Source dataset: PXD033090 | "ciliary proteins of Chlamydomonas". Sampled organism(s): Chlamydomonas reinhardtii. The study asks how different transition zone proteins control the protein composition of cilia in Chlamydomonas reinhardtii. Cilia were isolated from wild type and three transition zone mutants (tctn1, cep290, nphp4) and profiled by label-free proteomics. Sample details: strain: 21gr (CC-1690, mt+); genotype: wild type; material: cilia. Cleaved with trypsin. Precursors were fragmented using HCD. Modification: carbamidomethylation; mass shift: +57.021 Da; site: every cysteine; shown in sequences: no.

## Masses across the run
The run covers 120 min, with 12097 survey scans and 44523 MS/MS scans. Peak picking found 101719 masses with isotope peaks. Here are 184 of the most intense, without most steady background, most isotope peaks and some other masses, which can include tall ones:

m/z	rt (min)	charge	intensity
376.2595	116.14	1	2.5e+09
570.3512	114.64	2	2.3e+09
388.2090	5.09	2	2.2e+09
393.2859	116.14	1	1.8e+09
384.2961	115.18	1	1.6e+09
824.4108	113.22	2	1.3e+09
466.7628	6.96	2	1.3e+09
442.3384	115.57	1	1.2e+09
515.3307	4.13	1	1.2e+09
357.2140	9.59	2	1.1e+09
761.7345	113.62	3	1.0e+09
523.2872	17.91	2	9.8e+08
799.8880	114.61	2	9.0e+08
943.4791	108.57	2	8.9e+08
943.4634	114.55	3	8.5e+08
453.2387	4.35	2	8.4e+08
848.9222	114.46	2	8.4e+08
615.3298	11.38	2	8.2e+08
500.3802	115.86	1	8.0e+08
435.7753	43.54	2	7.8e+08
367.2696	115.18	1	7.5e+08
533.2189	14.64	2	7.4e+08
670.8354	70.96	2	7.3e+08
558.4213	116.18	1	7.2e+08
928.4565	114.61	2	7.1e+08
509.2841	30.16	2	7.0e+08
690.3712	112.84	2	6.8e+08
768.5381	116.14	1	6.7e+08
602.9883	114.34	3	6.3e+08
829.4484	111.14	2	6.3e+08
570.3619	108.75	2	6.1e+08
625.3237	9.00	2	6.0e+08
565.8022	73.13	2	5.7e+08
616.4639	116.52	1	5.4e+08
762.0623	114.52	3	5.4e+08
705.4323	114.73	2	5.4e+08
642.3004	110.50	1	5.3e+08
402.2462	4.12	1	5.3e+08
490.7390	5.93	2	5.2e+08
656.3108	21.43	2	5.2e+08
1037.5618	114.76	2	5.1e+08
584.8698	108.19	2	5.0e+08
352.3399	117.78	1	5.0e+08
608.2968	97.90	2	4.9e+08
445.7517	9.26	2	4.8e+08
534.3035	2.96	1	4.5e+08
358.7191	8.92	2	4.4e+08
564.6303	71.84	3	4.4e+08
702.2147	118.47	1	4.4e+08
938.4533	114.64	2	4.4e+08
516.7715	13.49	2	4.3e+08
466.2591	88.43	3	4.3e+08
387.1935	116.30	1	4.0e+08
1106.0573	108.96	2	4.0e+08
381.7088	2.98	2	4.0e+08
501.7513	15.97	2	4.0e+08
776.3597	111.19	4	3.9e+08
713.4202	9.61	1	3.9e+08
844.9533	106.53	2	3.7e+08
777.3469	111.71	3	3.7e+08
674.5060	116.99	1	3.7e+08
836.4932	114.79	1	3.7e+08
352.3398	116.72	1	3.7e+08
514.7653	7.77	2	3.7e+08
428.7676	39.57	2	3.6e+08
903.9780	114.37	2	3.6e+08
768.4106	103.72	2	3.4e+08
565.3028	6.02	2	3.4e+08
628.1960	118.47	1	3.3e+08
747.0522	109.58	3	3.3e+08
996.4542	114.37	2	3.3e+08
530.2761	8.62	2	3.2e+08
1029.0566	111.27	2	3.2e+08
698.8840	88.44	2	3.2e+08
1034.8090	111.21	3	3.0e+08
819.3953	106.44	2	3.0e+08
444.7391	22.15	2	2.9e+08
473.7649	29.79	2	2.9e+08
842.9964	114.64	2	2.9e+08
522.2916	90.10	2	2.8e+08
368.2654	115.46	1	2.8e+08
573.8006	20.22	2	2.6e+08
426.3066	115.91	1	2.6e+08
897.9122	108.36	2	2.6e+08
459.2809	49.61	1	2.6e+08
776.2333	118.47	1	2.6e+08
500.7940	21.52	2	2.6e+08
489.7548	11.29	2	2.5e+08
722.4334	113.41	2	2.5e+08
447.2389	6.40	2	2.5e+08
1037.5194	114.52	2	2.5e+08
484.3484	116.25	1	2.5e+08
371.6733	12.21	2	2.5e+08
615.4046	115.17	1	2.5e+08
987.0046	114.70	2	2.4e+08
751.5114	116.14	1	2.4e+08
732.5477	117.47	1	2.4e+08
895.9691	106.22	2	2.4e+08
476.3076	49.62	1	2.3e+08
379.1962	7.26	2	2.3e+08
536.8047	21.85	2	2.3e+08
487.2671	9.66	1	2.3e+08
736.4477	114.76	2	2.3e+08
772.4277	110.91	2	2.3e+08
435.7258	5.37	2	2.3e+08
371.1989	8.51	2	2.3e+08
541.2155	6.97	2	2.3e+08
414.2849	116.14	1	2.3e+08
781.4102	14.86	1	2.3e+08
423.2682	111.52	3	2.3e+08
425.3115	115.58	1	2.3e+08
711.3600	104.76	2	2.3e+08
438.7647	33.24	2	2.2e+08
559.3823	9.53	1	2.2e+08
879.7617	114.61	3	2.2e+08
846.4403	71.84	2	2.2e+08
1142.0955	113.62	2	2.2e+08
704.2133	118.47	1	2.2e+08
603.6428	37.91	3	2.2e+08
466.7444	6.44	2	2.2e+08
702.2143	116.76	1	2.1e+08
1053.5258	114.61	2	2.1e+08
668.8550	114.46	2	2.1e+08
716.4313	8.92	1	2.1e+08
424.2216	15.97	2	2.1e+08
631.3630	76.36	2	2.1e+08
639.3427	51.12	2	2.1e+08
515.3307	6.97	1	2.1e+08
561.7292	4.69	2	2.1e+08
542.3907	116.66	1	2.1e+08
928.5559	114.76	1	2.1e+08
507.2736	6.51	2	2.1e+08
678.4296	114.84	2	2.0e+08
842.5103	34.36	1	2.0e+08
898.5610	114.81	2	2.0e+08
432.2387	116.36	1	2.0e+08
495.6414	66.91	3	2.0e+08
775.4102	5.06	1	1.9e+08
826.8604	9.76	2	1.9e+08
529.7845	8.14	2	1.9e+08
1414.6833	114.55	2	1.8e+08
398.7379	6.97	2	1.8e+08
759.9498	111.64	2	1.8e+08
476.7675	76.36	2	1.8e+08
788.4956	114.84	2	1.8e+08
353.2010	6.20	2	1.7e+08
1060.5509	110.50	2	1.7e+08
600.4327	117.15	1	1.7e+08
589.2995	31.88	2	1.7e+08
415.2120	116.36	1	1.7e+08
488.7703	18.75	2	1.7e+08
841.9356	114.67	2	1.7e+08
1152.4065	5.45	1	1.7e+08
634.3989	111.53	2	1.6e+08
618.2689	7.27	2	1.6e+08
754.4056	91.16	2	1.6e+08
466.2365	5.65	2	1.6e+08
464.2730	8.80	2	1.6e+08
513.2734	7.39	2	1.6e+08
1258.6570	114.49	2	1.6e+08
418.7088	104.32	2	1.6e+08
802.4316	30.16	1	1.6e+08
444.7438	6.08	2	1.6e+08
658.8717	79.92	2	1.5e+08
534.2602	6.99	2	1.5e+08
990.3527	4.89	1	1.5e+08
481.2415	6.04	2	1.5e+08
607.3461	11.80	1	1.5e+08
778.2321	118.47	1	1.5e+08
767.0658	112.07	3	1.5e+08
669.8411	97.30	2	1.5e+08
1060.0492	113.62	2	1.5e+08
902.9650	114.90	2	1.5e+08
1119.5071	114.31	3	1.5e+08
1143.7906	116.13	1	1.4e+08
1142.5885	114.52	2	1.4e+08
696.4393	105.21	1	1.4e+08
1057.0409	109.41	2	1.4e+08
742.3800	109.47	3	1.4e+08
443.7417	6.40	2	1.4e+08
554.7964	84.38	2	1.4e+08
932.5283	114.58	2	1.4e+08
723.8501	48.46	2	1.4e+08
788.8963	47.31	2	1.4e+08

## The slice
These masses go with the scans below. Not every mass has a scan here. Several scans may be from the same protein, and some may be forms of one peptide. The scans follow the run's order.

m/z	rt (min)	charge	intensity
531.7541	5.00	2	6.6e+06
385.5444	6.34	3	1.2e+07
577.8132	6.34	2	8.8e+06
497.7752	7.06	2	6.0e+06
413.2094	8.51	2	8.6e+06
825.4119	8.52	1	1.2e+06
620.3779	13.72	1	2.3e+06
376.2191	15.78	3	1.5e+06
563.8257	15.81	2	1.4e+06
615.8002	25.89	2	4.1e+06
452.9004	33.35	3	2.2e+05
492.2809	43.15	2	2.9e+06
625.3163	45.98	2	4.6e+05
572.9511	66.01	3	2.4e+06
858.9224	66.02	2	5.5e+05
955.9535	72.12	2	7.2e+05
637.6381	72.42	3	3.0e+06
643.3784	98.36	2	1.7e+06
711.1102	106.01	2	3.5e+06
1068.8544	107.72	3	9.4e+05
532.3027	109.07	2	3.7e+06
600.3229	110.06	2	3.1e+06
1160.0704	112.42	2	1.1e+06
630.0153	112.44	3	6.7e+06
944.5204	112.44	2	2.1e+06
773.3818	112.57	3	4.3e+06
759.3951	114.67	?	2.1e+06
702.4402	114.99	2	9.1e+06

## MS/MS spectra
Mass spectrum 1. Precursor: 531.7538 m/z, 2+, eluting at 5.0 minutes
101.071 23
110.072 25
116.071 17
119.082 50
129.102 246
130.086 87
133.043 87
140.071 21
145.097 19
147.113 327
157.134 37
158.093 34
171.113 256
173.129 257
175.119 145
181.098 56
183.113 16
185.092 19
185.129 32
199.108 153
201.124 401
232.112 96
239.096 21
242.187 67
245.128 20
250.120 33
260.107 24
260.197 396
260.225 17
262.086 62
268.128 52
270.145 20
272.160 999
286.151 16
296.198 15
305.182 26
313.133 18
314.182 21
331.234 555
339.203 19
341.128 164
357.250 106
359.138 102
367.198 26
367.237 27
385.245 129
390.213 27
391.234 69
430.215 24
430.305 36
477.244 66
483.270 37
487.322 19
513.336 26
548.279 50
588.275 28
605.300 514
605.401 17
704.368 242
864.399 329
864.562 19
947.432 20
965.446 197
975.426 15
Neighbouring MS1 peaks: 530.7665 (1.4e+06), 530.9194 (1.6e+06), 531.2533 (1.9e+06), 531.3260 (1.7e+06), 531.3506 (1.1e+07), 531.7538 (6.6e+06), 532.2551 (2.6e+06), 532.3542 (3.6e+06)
What each peak is: {"y1 +R": 175.119, "y3 +SQ": 390.213, "y4 +S": 477.244, "y5 +A": 548.279, "y6 +G": 605.300, "y7 +V": 704.368, "y8 +C": 864.399, "y9 +T": 965.446, "b2 +PT": 199.108, "b3 +C": 359.138, "y1-NH3": 158.093, "y2-NH3": 286.151, "y6-NH3": 588.275, "y9-H2O": 947.432, "b2-H2O": 181.098, "b3-H2O": 341.128, "a2": 171.113, "immonium Q": 101.071, "immonium C(cam)": 133.043}
Call: PTCVGASSQR (99%)
Protein: Cilia- and flagella-associated protein 65 (CFAP65, A8JFU2)

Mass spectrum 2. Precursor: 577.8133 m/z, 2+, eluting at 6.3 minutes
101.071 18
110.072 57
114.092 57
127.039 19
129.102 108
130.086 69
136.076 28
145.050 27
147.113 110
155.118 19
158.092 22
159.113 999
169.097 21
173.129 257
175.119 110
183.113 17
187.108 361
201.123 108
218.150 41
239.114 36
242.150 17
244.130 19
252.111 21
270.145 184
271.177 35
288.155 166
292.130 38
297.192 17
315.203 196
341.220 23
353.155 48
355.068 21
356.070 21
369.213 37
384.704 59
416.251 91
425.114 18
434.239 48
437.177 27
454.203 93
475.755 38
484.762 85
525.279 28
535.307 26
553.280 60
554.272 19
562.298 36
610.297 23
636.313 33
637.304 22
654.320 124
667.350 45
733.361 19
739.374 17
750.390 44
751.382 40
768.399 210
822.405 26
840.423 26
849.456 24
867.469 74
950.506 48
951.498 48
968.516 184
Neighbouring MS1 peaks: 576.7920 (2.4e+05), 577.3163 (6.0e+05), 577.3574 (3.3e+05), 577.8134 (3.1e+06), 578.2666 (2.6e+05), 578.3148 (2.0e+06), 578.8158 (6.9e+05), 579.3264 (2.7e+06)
What each peak is: {"y1 +K": 147.113, "y2 +A": 218.150, "y3 +P": 315.203, "y4 +T": 416.251, "y6 +NH": 667.350, "y7 +T": 768.399, "y7++": 384.704, "y8 +V": 867.469, "y8++": 434.239, "y9 +T": 968.516, "y9++": 484.762, "b2 +SV": 187.108, "b3 +T": 288.155, "b7": 739.374, "b8 +T": 840.423, "y1-H2O": 129.102, "y1-NH3": 130.086, "y2-NH3": 201.123, "y3-H2O": 297.192, "y7-H2O": 750.390, "y8-H2O": 849.456, "y9-H2O": 950.506, "y9-NH3": 951.498, "y9-H2O++": 475.755, "b2-H2O": 169.097, "b3-H2O": 270.145, "b4-H2O": 369.213, "b8-H2O": 822.405, "a2": 159.113, "int. HT": 239.114, "int. NH": 252.111, "int. TNH": 353.155, "int. TNHT": 454.203, "immonium H": 110.072}
Call: SVTVTNHTPAK (99%)
Protein: Cilia- and flagella-associated protein 65 (CFAP65, A8JFU2)

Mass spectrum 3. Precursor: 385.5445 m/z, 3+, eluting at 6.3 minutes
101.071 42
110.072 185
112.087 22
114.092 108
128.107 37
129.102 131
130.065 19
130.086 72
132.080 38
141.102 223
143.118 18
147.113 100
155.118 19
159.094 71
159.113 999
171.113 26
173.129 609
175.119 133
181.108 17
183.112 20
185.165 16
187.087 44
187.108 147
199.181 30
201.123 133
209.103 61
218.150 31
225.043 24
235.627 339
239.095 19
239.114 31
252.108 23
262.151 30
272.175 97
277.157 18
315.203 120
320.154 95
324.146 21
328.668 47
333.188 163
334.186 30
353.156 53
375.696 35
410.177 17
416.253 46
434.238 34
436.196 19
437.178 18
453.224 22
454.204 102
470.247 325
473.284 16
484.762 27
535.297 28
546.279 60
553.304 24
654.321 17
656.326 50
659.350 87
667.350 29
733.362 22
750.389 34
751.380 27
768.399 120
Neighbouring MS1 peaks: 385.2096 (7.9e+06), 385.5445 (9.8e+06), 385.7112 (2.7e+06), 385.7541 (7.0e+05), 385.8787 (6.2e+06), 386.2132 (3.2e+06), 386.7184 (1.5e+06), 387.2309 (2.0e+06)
Same neutral mass as scan 2, at another charge and at about the same time. The peaks in common include that scan's y1, y2, y3, y4, y6, y7, y8++ and y9++.
What each peak is: {"y1 +K": 147.113, "y2 +A": 218.150, "y3 +P": 315.203, "y4 +T": 416.253, "y5 +H": 553.304, "y5++": 277.157, "y6 +N": 667.350, "y7 +T": 768.399, "y8++ +V": 434.238, "y9++ +T": 484.762, "b2 +SV": 187.108, "y1-H2O": 129.102, "y1-NH3": 130.086, "y2-NH3": 201.123, "y5-H2O": 535.297, "y7-H2O": 750.389, "y7-NH3": 751.380, "y7-H2O++": 375.696, "a2": 159.113, "int. TNH": 353.156, "int. TNHT": 454.204, "immonium H": 110.072}
Call: SVTVTNHTPAK (99%)
Protein: Cilia- and flagella-associated protein 65 (CFAP65, A8JFU2)

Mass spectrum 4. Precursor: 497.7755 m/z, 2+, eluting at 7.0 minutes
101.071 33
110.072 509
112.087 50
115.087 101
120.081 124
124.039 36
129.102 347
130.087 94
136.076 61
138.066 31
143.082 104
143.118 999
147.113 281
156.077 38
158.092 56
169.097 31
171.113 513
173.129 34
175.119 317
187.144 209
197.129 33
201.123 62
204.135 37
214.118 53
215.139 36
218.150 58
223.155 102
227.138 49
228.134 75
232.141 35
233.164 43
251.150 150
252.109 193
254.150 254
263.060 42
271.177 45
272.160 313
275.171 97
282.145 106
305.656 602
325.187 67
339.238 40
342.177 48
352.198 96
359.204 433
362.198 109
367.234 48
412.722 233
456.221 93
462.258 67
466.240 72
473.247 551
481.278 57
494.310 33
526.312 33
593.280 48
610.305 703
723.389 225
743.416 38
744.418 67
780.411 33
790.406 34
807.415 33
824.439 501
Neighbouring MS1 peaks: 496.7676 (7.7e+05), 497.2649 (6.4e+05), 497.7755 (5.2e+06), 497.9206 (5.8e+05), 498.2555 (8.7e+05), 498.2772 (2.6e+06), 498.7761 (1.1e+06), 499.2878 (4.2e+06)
What each peak is: {"y1 +R": 175.119, "y3 +PS": 359.204, "y4 +N": 473.247, "y5 +H": 610.305, "y5++": 305.656, "y6 +L": 723.389, "y6++": 362.198, "y7 +T": 824.439, "y7++": 412.722, "y8++ +V": 462.258, "b2 +AV": 171.113, "b3 +T": 272.160, "y1-NH3": 158.092, "y3-NH3": 342.177, "y4-NH3": 456.221, "y5-NH3": 593.280, "y7-NH3": 807.415, "b3-H2O": 254.150, "b4-H2O": 367.234, "a2": 143.118, "int. VT-CO": 173.129, "int. TL-CO": 187.144, "int. TL-H2O": 197.129, "int. VT": 201.123, "int. TL": 215.139, "int. LH-CO": 223.155, "int. LH": 251.150, "int. HN": 252.109, "int. TLH": 352.198, "int. TLHN": 466.240, "immonium H": 110.072, "immonium R-NH3": 112.087}
Call: AVTLHNPSR (99%)
Protein: Cilia- and flagella-associated protein 65 (CFAP65, A8JFU2)

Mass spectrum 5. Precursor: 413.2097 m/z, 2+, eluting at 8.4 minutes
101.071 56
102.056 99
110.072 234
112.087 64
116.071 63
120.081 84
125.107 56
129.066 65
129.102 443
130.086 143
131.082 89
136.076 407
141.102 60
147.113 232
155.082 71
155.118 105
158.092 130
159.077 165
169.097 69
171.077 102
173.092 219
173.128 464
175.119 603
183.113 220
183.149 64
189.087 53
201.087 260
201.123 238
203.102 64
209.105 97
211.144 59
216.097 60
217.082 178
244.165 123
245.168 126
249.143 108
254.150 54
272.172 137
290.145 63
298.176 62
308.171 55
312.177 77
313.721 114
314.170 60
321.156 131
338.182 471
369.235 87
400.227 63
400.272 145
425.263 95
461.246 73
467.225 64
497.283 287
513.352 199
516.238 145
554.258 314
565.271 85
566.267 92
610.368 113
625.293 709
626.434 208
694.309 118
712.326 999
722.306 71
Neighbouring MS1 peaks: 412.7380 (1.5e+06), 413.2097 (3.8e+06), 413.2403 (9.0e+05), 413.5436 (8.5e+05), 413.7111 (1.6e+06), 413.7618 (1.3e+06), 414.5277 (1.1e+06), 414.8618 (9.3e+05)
What each peak is: {"y1 +R": 175.119, "y2 +Y": 338.182, "y3 +E": 467.225, "y4 +S": 554.258, "y5 +A": 625.293, "y6 +S": 712.326, "b2 +LS": 201.123, "y1-NH3": 158.092, "y2-NH3": 321.156, "y6-H2O": 694.309, "b2-H2O": 183.113, "b3-H2O": 254.150, "a2": 173.128, "a3": 244.165, "int. SA-CO": 131.082, "int. SA": 159.077, "int. SE-CO": 189.087, "int. SE": 217.082, "immonium E": 102.056, "immonium R-NH3": 112.087, "immonium Y": 136.076}
Call: LSASEYR (99%)
Protein: Cilia- and flagella-associated protein 65 (CFAP65, A8JFU2)

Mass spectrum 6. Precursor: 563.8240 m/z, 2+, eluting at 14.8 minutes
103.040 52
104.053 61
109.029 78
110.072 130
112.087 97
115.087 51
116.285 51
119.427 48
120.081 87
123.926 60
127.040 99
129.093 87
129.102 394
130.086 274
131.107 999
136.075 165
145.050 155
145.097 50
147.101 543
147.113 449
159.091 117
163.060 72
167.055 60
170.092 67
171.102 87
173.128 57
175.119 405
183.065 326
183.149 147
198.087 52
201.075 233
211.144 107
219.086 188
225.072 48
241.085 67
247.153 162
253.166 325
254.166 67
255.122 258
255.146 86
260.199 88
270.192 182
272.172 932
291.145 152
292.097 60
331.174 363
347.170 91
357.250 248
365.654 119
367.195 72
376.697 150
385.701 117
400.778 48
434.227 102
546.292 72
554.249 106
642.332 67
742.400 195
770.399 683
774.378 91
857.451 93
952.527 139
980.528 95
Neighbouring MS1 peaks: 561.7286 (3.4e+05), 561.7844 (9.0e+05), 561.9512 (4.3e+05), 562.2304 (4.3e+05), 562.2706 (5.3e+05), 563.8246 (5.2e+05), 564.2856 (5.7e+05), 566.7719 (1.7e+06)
What each peak is: {"y1 +K": 147.113, "y2 +L": 260.199, "y3 +P": 357.250, "y8": 857.451, "b2 +LR": 270.192, "b6": 642.332, "b7 +Q": 770.399, "b7++": 385.701, "b8++ +P": 434.227, "b9 +L": 980.528, "y1-H2O": 129.102, "y1-NH3": 130.086, "y7-H2O": 742.400, "b2-NH3": 253.166, "b7-H2O++": 376.697, "immonium M": 104.053, "immonium R-NH3": 112.087}
Call: LRPGMSQPLK (98%)
Protein: Cilia- and flagella-associated protein 65 (CFAP65, A8JFU2)

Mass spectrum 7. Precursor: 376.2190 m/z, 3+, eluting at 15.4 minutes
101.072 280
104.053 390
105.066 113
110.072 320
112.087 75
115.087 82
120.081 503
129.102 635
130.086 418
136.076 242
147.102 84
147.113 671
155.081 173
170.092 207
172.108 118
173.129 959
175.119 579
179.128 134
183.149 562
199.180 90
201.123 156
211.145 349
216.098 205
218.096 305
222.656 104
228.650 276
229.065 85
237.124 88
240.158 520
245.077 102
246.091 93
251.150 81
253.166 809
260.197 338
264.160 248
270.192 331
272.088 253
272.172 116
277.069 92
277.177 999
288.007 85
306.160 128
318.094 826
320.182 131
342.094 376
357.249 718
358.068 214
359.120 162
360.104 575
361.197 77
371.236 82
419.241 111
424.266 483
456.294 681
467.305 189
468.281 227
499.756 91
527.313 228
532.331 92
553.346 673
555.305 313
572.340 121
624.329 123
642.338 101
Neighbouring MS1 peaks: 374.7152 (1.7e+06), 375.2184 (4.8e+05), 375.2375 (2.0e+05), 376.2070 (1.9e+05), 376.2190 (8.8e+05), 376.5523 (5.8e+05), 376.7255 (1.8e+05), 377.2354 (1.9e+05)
Same neutral mass as scan 6, in a different charge state. The peaks in common include that scan's b2, b6, y1, y2 and y3.
What each peak is: {"y1 +K": 147.113, "y2 +L": 260.197, "y3 +P": 357.249, "y3++": 179.128, "y5 +SQ": 572.340, "b2 +LR": 270.192, "b4 +PG": 424.266, "b5 +M": 555.305, "b6 +S": 642.338, "y1-H2O": 129.102, "y1-NH3": 130.086, "y4-NH3": 468.281, "b2-NH3": 253.166, "b3-H2O++": 175.119, "b6-H2O": 624.329, "a5": 527.313, "immonium Q": 101.072, "immonium M": 104.053, "immonium R-NH3": 112.087}
Call: LRPGMSQPLK (99%)
Protein: Cilia- and flagella-associated protein 65 (CFAP65, A8JFU2)

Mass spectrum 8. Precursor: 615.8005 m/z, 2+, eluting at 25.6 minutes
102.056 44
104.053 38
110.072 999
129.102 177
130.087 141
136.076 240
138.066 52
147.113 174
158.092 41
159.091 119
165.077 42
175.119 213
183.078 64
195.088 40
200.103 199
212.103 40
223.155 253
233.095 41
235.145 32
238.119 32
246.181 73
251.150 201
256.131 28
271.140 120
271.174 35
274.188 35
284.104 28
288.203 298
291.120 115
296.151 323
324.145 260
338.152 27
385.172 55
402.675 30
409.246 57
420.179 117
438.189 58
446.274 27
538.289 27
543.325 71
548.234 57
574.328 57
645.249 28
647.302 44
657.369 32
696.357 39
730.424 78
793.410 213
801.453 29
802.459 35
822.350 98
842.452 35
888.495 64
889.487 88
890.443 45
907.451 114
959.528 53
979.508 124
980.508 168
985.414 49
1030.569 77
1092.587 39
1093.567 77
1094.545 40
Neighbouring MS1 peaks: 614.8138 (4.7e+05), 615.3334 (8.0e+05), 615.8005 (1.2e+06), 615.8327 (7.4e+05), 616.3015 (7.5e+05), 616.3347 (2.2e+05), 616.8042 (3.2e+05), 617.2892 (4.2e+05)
What each peak is: {"y1 +K": 147.113, "y2 +V": 246.181, "y3 +Y": 409.246, "y4 +E": 538.289, "y6 +GT": 696.357, "y7 +P": 793.410, "y8 +N": 907.451, "b2 +HW": 324.145, "b3 +N": 438.189, "b7": 822.350, "b8 +Y": 985.414, "y1-H2O": 129.102, "y1-NH3": 130.087, "b3-H2O": 420.179, "b6-H2O++": 338.152, "b7-H2O++": 402.675, "a2": 296.151, "int. NP": 212.103, "int. PGT-H2O": 238.119, "int. PGT": 256.131, "int. PGTE": 385.172, "int. PGTEY": 548.234, "int. PGTEYV": 647.302, "immonium E": 102.056, "immonium H": 110.072, "immonium Y": 136.076, "immonium W": 159.091}
Call: HWNPGTEYVK (99%)
Protein: Cilia- and flagella-associated protein 65 (CFAP65, A8JFU2)
Likely co-fragmented peptide: AQAASAGVGAALSR, charge 2, m/z 615.34; its peaks: y1 175.119, b2 200.103, b3 271.140, y4 446.274, y6 574.328, y8 730.424, y9 801.453, y10 888.495, y11 959.528, y12 1030.569

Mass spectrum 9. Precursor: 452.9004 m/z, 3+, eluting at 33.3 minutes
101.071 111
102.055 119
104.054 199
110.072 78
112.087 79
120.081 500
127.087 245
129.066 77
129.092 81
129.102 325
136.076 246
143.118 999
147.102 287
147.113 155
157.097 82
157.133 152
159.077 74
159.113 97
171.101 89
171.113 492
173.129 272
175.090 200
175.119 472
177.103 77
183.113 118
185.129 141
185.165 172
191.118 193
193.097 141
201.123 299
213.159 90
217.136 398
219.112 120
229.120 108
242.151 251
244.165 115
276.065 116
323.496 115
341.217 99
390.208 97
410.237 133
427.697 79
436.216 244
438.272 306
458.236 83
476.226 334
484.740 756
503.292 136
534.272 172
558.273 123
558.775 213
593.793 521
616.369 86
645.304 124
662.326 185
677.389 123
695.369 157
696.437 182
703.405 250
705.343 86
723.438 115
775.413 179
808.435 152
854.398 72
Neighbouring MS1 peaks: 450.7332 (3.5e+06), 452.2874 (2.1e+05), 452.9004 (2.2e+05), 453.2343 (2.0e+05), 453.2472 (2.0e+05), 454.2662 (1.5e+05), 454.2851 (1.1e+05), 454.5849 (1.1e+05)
What each peak is: {"y1 +R": 175.119, "y4 +PGE": 458.236, "y7++ +PCR": 436.216, "y8++ +P": 484.740, "y9++ +F": 558.273, "y10++ +A": 593.793, "b2 +AV": 171.113, "b3 +A": 242.151, "y7-NH3": 854.398, "y7-NH3++": 427.697, "y8-NH3++": 476.226, "a2": 143.118, "immonium E": 102.055, "immonium R-NH3": 112.087, "immonium F": 120.081}
Call: AVAFPPCRPGER (95%)
Protein: Cilia- and flagella-associated protein 65 (CFAP65, A8JFU2)

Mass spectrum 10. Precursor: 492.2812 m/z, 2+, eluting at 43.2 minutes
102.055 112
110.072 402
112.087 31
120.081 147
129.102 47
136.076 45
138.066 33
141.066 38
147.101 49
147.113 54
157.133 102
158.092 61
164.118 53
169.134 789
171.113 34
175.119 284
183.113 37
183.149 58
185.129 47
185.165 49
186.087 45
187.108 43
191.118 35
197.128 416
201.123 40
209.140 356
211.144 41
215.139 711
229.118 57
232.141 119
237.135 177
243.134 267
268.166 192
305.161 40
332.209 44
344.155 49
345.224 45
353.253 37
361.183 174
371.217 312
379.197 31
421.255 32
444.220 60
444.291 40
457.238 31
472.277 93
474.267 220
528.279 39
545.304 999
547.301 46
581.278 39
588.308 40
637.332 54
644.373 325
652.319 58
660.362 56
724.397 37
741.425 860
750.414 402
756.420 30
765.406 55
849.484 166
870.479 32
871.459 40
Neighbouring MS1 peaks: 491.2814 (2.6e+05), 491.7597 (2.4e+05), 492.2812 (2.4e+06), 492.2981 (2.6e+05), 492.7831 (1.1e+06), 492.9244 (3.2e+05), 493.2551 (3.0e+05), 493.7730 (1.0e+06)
What each peak is: {"y1 +R": 175.119, "y3 +GE": 361.183, "y4 +L": 474.267, "y5 +A": 545.304, "y6 +V": 644.373, "y7 +P": 741.425, "y7++": 371.217, "b2 +LE": 243.134, "y1-NH3": 158.092, "y3-NH3": 344.155, "y4-NH3": 457.238, "y5-NH3": 528.279, "y7-NH3": 724.397, "a2": 215.139, "int. AL-CO": 157.133, "int. PV-CO": 169.134, "int. VA": 171.113, "int. AL": 185.129, "int. PV": 197.128, "int. PVA": 268.166, "immonium E": 102.055, "immonium R-NH3": 112.087}
Call: LEPVALGER (99%)
Protein: Cilia- and flagella-associated protein 65 (CFAP65, A8JFU2)

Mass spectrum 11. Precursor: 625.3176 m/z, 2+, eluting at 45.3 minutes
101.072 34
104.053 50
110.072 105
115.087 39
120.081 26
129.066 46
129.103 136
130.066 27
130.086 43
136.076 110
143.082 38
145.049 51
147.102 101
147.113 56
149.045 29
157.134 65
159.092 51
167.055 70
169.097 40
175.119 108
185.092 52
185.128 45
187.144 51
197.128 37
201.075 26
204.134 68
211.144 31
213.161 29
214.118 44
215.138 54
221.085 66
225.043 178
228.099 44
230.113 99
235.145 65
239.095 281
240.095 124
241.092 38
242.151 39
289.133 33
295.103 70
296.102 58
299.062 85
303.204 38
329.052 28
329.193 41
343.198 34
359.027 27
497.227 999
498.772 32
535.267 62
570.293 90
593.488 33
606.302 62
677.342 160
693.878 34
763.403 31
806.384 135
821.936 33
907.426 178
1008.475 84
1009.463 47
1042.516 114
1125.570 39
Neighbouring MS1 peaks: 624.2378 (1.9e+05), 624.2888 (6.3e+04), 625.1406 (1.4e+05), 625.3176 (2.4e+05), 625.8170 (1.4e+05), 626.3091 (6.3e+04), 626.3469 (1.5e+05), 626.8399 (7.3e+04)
What each peak is: {"y1 +R": 175.119, "y5": 535.267, "y6 +A": 606.302, "y7 +A": 677.342, "y8 +E": 806.384, "y9 +T": 907.426, "y10 +T": 1008.475, "b2 +GA": 129.066, "b3 +L": 242.151, "b4 +T": 343.198, "y2-NH3": 289.133, "a2": 101.072, "immonium M": 104.053}
Call: GALTTEAASAAMR (99%)
Protein: Cilia- and flagella-associated protein 65 (CFAP65, A8JFU2)

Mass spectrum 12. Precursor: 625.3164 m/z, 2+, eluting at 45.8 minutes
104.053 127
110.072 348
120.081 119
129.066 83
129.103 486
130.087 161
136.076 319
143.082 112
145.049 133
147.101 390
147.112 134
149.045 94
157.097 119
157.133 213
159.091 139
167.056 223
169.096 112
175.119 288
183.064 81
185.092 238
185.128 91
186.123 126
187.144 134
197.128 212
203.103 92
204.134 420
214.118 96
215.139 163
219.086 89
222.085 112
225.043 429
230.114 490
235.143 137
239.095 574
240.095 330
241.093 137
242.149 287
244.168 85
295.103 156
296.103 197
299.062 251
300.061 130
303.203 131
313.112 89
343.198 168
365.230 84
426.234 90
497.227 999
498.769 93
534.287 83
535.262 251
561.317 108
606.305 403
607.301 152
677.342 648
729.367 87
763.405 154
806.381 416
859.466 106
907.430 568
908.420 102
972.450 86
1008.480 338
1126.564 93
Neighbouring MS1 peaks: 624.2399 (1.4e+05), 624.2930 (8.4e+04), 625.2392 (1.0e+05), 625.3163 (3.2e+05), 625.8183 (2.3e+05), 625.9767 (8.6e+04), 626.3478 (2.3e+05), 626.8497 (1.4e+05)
The same precursor as scan 11. Shared peaks include scan 11's b4, y1, y5, y6, y7, y8, y9 and y10.
What each peak is: {"y1 +R": 175.119, "y5": 535.262, "y6 +A": 606.305, "y7 +A": 677.342, "y8 +E": 806.381, "y9 +T": 907.430, "y10 +T": 1008.480, "b2 +GA": 129.066, "b3 +L": 242.149, "b4 +T": 343.198, "b5-H2O": 426.234, "int. AAS": 230.114, "immonium M": 104.053}
Call: GALTTEAASAAMR (99%)
Protein: Cilia- and flagella-associated protein 65 (CFAP65, A8JFU2)

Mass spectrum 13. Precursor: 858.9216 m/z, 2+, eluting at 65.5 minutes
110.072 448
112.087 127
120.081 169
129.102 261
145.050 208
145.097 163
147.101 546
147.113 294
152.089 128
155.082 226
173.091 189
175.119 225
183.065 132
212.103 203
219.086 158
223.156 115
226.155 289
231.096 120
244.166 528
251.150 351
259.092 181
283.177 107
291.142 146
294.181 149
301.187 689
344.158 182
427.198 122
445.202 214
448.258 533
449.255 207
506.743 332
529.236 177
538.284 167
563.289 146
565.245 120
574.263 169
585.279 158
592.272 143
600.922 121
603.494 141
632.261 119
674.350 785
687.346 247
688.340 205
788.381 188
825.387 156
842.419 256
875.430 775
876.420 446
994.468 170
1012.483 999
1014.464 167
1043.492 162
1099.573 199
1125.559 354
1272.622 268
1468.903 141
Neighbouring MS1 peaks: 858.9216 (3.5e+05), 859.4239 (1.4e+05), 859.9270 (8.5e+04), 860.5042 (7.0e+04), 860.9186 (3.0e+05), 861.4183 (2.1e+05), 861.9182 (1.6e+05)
What each peak is: {"y1 +K": 147.113, "y2 +P": 244.166, "y3 +G": 301.187, "y4 +F": 448.258, "y6 +PE": 674.350, "y7 +N": 788.381, "y8 +S": 875.430, "y9 +H": 1012.483, "y9++": 506.743, "y10 +L": 1125.559, "y10++": 563.289, "y11 +F": 1272.622, "y12++ +T": 687.346, "b2 +AT": 173.091, "b4 +GN": 344.158, "b5 +T": 445.202, "b6 +F": 592.272, "b8 +LH": 842.419, "b10 +SN": 1043.492, "y1-H2O": 129.102, "y2-H2O": 226.155, "y3-H2O": 283.177, "y9-H2O": 994.468, "b2-H2O": 155.082, "b3-H2O": 212.103, "b5-H2O": 427.198, "b6-H2O": 574.263, "b7-NH3": 688.340, "b8-NH3": 825.387, "a2": 145.097, "int. LH-CO": 223.156, "int. LH": 251.150, "immonium H": 110.072, "immonium F": 120.081}
Call: ATGNTFLHSNPEFGPK (99%)
Protein: Cilia- and flagella-associated protein 65 (CFAP65, A8JFU2)

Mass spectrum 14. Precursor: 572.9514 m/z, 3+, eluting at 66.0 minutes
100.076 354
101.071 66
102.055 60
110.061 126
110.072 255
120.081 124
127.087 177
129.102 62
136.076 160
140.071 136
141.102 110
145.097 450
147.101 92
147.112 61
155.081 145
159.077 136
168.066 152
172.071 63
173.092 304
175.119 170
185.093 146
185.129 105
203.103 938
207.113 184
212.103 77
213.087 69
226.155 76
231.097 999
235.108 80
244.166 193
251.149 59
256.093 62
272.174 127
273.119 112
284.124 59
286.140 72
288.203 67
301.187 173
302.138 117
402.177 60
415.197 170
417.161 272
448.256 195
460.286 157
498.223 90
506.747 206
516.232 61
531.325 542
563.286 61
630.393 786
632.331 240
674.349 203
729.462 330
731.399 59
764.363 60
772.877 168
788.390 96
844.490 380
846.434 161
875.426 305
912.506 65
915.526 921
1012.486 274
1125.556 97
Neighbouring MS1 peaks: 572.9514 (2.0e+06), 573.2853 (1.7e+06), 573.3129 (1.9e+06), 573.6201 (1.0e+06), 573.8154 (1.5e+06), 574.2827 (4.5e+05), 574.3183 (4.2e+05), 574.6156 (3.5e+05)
Same neutral mass as scan 13, at another charge and at about the same time. Recurring here: that scan's y4, y6, y7, y8, y9, y9++, y10 and y10++.
What each peak is: {"y1 +K": 147.112, "y2 +P": 244.166, "y3 +G": 301.187, "y4 +F": 448.256, "y6 +PE": 674.349, "y7 +N": 788.390, "y8 +S": 875.426, "y9 +H": 1012.486, "y9++": 506.747, "y10 +L": 1125.556, "y10++": 563.286, "y14++": 772.877, "b2 +AT": 173.092, "y1-H2O": 129.102, "y2-H2O": 226.155, "y14-NH3++": 764.363, "b2-H2O": 155.081, "b3-H2O": 212.103, "a2": 145.097, "int. TGN": 273.119, "immonium E": 102.055, "immonium H": 110.072, "immonium F": 120.081}
Call: ATGNTFLHSNPEFGPK (99%)
Protein: Cilia- and flagella-associated protein 65 (CFAP65, A8JFU2)

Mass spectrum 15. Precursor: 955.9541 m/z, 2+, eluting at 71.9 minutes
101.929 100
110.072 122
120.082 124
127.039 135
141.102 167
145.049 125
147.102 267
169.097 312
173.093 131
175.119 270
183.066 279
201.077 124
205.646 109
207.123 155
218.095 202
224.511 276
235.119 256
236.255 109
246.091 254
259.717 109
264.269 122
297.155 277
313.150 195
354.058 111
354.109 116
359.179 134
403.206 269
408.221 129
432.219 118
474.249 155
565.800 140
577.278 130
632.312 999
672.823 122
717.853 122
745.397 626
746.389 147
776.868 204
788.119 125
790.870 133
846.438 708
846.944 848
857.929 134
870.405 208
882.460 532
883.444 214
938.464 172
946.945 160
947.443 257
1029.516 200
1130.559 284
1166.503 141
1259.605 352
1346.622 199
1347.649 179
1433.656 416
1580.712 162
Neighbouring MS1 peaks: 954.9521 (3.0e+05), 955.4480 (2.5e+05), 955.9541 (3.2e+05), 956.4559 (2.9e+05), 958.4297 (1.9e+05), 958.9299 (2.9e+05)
What each peak is: {"y1 +R": 175.119, "y4 +GGN": 403.206, "y5 +A": 474.249, "y7 +GT": 632.312, "y8 +I": 745.397, "y9 +H": 882.460, "y10 +F": 1029.516, "y11 +T": 1130.559, "y12 +E": 1259.605, "y13 +S": 1346.622, "y14 +S": 1433.656, "y15++ +F": 790.870, "b2 +AT": 173.093, "b11": 1166.503, "b4-H2O": 313.150, "prec-H2O++": 946.945, "prec-NH3++": 947.443, "immonium H": 110.072, "immonium F": 120.082}
Call: ATGTFSSETFHIGTAGGNR (99%)
Protein: Cilia- and flagella-associated protein 65 (CFAP65, A8JFU2)

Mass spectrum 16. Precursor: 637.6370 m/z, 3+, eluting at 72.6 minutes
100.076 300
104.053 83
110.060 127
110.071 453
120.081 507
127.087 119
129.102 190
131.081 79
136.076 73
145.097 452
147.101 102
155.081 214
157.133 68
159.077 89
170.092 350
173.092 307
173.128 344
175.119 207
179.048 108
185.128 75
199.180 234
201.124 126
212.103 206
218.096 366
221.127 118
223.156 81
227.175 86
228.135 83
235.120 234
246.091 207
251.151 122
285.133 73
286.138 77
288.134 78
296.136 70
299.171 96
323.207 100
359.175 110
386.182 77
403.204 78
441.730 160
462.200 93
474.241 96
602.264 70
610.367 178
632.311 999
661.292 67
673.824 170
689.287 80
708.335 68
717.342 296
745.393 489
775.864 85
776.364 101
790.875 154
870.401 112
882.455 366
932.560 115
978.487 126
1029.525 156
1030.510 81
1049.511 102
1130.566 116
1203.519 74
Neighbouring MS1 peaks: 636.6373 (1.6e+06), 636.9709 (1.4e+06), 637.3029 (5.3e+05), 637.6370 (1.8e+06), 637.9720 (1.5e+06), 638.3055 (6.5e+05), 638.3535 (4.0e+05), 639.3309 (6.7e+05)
Same neutral mass as scan 15, at another charge. Shared peaks include that scan's y4, y5, y7, y8, y9, y10, y11 and y15++.
What each peak is: {"y1 +R": 175.119, "y4 +GGN": 403.204, "y5 +A": 474.241, "y7 +GT": 632.311, "y8 +I": 745.393, "y9 +H": 882.455, "y9++": 441.730, "y10 +F": 1029.525, "y11 +T": 1130.566, "y13++ +SE": 673.824, "y14++ +S": 717.342, "y15++ +F": 790.875, "b2 +AT": 173.092, "y4-NH3": 386.182, "y14-H2O++": 708.335, "b2-H2O": 155.081, "b3-H2O": 212.103, "a2": 145.097, "int. TG-CO": 131.081, "int. TG": 159.077, "int. HI-CO": 223.156, "int. HI": 251.151, "int. FH": 285.133, "immonium H": 110.071, "immonium F": 120.081}
Call: ATGTFSSETFHIGTAGGNR (99%)
Protein: Cilia- and flagella-associated protein 65 (CFAP65, A8JFU2)

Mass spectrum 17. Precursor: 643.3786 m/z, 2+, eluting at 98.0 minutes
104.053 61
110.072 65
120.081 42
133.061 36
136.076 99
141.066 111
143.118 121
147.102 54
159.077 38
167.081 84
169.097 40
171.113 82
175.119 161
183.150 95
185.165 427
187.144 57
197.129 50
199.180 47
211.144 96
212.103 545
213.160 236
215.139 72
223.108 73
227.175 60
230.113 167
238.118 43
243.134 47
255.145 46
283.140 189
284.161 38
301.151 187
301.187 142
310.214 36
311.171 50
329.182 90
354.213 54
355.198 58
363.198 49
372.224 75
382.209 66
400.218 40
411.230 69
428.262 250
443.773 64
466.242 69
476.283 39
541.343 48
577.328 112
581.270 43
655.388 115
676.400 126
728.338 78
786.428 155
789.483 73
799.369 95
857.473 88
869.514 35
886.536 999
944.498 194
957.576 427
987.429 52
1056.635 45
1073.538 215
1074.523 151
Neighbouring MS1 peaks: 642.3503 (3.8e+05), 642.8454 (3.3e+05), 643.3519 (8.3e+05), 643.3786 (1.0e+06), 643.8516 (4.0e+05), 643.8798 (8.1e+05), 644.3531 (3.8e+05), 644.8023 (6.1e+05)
What each peak is: {"y1 +R": 175.119, "y3 +ST": 363.198, "y4 +L": 476.283, "y5 +T": 577.328, "y6 +V": 676.400, "y7 +L": 789.483, "y8 +P": 886.536, "y8++": 443.773, "y9 +A": 957.576, "y10 +V": 1056.635, "b2 +GT": 159.077, "b3 +A": 230.113, "b4 +V": 329.182, "b5 +A": 400.218, "y8-NH3": 869.514, "b2-H2O": 141.066, "b3-H2O": 212.103, "b4-H2O": 311.171, "b5-H2O": 382.209, "a4": 301.187, "a5": 372.224, "int. AV-CO": 143.118, "int. AP": 169.097, "int. AV": 171.113, "int. PL-CO": 183.150, "int. TL-CO": 187.144, "int. TL-H2O": 197.129, "int. PL": 211.144, "int. TL": 215.139, "int. PLV": 310.214}
Call: GTAVAPLVTLSTR (99%)
Protein: Cilia- and flagella-associated protein 65 (CFAP65, A8JFU2)
Likely co-fragmented peptide: VLESAMNLPGVR, charge 2, m/z 643.35; its peaks: b2 213.160, y4 428.262, y5 541.343, y6 655.388, y7 786.428, y8 857.473, y9 944.498, y10 1073.538

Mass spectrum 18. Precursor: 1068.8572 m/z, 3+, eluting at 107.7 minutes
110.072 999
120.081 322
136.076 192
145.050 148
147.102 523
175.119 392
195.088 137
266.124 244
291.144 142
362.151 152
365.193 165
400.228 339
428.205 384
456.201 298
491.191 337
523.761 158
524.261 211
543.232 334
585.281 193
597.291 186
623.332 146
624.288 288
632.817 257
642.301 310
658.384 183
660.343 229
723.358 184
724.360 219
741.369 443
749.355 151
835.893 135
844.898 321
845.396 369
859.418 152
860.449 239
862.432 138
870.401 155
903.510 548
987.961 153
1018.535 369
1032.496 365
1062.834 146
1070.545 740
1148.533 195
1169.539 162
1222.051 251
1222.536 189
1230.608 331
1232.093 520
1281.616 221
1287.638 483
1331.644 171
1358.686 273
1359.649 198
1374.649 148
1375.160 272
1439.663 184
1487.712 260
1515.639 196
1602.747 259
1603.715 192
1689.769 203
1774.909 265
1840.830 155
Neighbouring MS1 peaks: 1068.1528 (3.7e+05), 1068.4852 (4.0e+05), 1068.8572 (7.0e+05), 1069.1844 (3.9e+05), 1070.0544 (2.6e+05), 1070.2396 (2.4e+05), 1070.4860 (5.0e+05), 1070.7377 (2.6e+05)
What each peak is: {"y1 +R": 175.119, "y4 +GPA": 400.228, "y9": 903.510, "y10 +D": 1018.535, "y12 +PD": 1230.608, "y13 +G": 1287.638, "y14 +A": 1358.686, "y15 +E": 1487.712, "y16 +D": 1602.747, "y17++ +H": 870.401, "y18 +T": 1840.830, "y24++": 1232.093, "y25++ +V": 1281.616, "b4": 456.201, "b5 +S": 543.232, "b6 +V": 642.301, "b7 +V": 741.369, "b10++ +PAH": 523.761, "b11++ +F": 597.291, "b12++ +A": 632.817, "b6-H2O": 624.288, "b7-H2O": 723.358, "b14-NH3++": 724.360, "a3": 291.144, "a4": 428.205, "prec-NH3+++": 1062.834, "int. PAHFA": 524.261, "int. PAHFAV": 623.332, "immonium H": 110.072, "immonium F": 120.081}
Call: FGNHSVVPAHFAVTHDEAGPDDGVFTVGPAR as its M+1 isotope (90%)
Protein: Cilia- and flagella-associated protein 65 (CFAP65, A8JFU2)

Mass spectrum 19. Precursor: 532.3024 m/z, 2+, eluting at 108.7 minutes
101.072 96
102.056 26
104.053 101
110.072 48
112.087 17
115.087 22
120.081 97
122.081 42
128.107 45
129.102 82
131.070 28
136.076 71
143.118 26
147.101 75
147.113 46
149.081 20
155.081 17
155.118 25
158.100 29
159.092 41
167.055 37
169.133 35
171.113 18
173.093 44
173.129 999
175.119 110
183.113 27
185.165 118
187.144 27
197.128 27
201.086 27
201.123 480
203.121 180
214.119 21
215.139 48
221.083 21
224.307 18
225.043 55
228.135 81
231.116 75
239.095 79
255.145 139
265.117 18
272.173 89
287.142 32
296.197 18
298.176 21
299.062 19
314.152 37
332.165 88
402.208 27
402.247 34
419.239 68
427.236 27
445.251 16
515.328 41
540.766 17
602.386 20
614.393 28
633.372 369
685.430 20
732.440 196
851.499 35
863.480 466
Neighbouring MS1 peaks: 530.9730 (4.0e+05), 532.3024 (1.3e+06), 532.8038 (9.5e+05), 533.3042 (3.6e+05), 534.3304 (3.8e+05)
What each peak is: {"y1 +R": 175.119, "y2 +P": 272.173, "y3 +F": 419.239, "y5 +TL": 633.372, "y6 +V": 732.440, "y7 +M": 863.480, "b2 +TV": 201.123, "b3 +M": 332.165, "y2-NH3": 255.145, "b2-H2O": 183.113, "b3-H2O": 314.152, "a2": 173.129, "int. TL-CO": 187.144, "int. TL-H2O": 197.128, "int. VM-CO": 203.121, "int. TL": 215.139, "int. VM": 231.116, "int. MVTL": 445.251, "immonium M": 104.053, "immonium R-NH3": 112.087, "immonium F": 120.081}
Call: TVMVTLFPR (99%)
Protein: Cilia- and flagella-associated protein 65 (CFAP65, A8JFU2)

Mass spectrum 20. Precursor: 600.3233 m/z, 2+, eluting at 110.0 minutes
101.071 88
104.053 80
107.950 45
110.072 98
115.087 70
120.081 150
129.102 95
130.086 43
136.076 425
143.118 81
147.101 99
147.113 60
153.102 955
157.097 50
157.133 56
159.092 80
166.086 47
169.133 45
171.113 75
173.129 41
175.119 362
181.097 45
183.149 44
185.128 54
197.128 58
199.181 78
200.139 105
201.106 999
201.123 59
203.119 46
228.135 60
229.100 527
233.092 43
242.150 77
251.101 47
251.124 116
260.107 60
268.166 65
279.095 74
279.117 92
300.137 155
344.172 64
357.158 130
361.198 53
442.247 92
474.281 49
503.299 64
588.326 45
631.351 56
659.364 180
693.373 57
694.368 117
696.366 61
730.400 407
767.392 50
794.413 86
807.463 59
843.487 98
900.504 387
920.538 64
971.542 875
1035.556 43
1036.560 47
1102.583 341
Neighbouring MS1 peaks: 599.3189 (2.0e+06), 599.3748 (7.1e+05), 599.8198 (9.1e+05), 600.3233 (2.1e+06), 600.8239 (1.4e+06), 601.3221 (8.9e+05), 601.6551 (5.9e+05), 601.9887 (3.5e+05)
What each peak is: {"y1 +R": 175.119, "y2 +W": 361.198, "y3 +L": 474.281, "y4 +N": 588.326, "y5 +A": 659.364, "y6 +A": 730.400, "y7 +L": 843.487, "y8 +G": 900.504, "y9 +A": 971.542, "y10 +M": 1102.583, "b2 +PM": 229.100, "b3 +A": 300.137, "b4 +G": 357.158, "y2-NH3": 344.172, "y8-NH3++": 442.247, "a2": 201.106, "int. GL-CO": 143.118, "int. LA-CO": 157.133, "int. GL": 171.113, "int. LA": 185.128, "int. NL-CO": 200.139, "int. NL": 228.135, "int. AGL": 242.150, "int. MAG": 260.107, "immonium M": 104.053, "immonium W": 159.092}
Call: PMAGLAANLWR (99%)
Protein: Cilia- and flagella-associated protein 65 (CFAP65, A8JFU2)

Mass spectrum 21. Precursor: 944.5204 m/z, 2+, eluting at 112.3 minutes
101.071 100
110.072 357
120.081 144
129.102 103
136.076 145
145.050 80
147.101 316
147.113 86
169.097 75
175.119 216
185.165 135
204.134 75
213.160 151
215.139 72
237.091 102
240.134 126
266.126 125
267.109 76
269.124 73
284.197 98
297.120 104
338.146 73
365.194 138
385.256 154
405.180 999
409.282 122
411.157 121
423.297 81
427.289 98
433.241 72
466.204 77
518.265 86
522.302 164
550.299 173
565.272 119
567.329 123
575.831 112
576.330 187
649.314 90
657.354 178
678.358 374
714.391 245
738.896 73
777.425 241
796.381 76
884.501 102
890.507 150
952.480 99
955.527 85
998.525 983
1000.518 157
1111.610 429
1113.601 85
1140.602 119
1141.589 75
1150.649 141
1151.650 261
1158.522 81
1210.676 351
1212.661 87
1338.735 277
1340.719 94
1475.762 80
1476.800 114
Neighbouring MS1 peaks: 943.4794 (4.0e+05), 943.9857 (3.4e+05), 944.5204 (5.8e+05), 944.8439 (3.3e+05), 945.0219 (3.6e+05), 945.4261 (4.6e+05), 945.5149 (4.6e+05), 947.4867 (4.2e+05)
What each peak is: {"y1 +R": 175.119, "y3 +PL": 385.256, "y8": 998.525, "y9 +L": 1111.610, "y10 +V": 1210.676, "y11 +Q": 1338.735, "b2 +LV": 213.160, "b3 +A": 284.197, "b5 +EH": 550.299, "b6 +Q": 678.358, "b7 +V": 777.425, "b8 +L": 890.507, "a2": 185.165, "a5": 522.302, "int. AEH": 338.146, "int. HQV": 365.194, "int. AEHQ": 466.204, "immonium Q": 101.071, "immonium H": 110.072}
Call: LVAEHQVLPAWCVPLR (99%)
Protein: Cilia- and flagella-associated protein 65 (CFAP65, A8JFU2)

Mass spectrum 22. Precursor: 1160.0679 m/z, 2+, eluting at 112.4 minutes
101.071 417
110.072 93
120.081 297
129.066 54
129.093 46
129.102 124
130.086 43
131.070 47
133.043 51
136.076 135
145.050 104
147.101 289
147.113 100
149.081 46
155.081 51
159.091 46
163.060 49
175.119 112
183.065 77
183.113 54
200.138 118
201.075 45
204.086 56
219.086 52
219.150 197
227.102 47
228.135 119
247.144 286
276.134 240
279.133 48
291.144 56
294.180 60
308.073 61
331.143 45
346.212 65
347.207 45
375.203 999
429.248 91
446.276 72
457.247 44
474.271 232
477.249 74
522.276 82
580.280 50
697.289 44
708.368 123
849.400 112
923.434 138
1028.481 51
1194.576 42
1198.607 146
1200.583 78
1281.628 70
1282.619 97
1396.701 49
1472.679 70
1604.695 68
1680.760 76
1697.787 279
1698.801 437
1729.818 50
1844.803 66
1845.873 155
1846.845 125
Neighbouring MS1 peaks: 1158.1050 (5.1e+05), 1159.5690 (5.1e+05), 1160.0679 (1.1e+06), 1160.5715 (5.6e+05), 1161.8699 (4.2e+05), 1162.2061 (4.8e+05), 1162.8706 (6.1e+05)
What each peak is: {"y1 +K": 147.113, "y2 +F": 294.180, "y10": 1198.607, "y15": 1697.787, "y15++": 849.400, "b2 +VF": 247.144, "b3 +Q": 375.203, "b4 +V": 474.271, "y1-H2O": 129.102, "y1-NH3": 130.086, "y15-NH3": 1680.760, "b4-NH3": 457.247, "a2": 219.150, "a3": 347.207, "a4": 446.276, "immonium Q": 101.071, "immonium F": 120.081, "immonium Y": 136.076, "y15 M+1": 1698.801}
Call: VFQVFPESADMRPYGQATFK as its M+1 isotope (30%) or VFQVFPESADMRPYGQ[Deamidated]ATFK (5%)
Protein: Cilia- and flagella-associated protein 65 (CFAP65, A8JFU2), if the peptide is right

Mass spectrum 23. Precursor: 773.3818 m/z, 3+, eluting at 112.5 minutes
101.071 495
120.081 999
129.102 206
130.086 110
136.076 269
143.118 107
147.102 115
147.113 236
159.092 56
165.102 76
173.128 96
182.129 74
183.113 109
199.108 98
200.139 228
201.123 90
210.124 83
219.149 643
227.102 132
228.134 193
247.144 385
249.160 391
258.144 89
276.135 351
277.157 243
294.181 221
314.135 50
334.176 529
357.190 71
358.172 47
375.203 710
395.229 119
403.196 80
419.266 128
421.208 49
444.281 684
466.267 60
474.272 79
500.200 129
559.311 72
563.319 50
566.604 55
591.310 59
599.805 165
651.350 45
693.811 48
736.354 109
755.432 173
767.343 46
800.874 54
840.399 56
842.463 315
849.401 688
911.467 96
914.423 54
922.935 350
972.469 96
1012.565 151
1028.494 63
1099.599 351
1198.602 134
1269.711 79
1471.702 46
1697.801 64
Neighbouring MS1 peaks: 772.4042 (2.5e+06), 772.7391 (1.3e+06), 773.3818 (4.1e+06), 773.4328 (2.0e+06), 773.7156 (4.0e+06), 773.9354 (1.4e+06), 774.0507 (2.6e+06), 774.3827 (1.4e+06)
What each peak is: {"y1 +K": 147.113, "y2 +F": 294.181, "y3 +T": 395.229, "y4 +A": 466.267, "y6 +GQ": 651.350, "y8 +PY": 911.467, "y10 +MR": 1198.602, "y10++": 599.805, "y13 +SAD": 1471.702, "y13++": 736.354, "y14++ +E": 800.874, "y15 +P": 1697.801, "y15++": 849.401, "y16++ +F": 922.935, "y17++ +V": 972.469, "b2 +VF": 247.144, "b3 +Q": 375.203, "b4 +V": 474.272, "y1-H2O": 129.102, "y1-NH3": 130.086, "y2-NH3": 277.157, "y15-H2O++": 840.399, "y16-NH3++": 914.423, "b3-H2O": 357.190, "a2": 219.149, "int. PE-CO": 199.108, "int. QV-CO": 200.139, "int. PE": 227.102, "int. QV": 228.134, "int. FQ": 276.135, "int. PES": 314.135, "int. GQAT": 358.172, "int. PESAD": 500.200, "immonium Q": 101.071, "immonium F": 120.081, "immonium Y": 136.076}
Call: VFQVFPESADMRPYGQATFK (99%)
Protein: Cilia- and flagella-associated protein 65 (CFAP65, A8JFU2)

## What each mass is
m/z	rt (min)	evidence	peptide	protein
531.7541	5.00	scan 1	PTCVGASSQR	CFAP65
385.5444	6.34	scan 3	SVTVTNHTPAK	CFAP65
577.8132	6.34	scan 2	SVTVTNHTPAK	CFAP65
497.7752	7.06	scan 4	AVTLHNPSR	CFAP65
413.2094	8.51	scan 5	LSASEYR	CFAP65
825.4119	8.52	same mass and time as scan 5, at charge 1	LSASEYR	CFAP65
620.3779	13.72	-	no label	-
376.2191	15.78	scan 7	LRPGMSQPLK	CFAP65
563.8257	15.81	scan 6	LRPGMSQPLK	CFAP65
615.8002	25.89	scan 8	HWNPGTEYVK	CFAP65
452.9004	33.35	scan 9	AVAFPPCRPGER	CFAP65
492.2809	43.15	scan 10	LEPVALGER	CFAP65
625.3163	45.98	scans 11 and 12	GALTTEAASAAMR	CFAP65
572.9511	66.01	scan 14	ATGNTFLHSNPEFGPK	CFAP65
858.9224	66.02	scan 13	ATGNTFLHSNPEFGPK	CFAP65
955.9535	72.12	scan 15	ATGTFSSETFHIGTAGGNR	CFAP65
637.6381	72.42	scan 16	ATGTFSSETFHIGTAGGNR	CFAP65
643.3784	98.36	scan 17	GTAVAPLVTLSTR	CFAP65
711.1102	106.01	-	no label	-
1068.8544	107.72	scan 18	FGNHSVVPAHFAVTHDEAGPDDGVFTVGPAR as its M+1 isotope	CFAP65
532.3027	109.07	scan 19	TVMVTLFPR	CFAP65
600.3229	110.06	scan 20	PMAGLAANLWR	CFAP65
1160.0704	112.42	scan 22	VFQVFPESADMRPYGQATFK as its M+1 isotope (only a guess)	CFAP65, if the peptide is right
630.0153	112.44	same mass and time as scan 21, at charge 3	LVAEHQVLPAWCVPLR	CFAP65
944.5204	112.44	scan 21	LVAEHQVLPAWCVPLR	CFAP65
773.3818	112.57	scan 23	VFQVFPESADMRPYGQATFK	CFAP65
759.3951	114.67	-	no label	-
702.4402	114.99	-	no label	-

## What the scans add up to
- Scans 1, 2, 3, 4, 5, 6, 7, 8, 9, 10, 11, 12, 13, 14, 15, 16, 17, 18, 19, 20, 21 and 23: 17 peptides of Cilia- and flagella-associated protein 65 (CFAP65, A8JFU2). These scans cover residues 51-60, 94-103, 261-291, 310-328, 335-347, 409-419, 504-521, 545-564, 594-625, 632-643, 744-762, 982-990, 1110-1122 and 1263-1271 of its 2118 residues. Scan 22 may belong here too.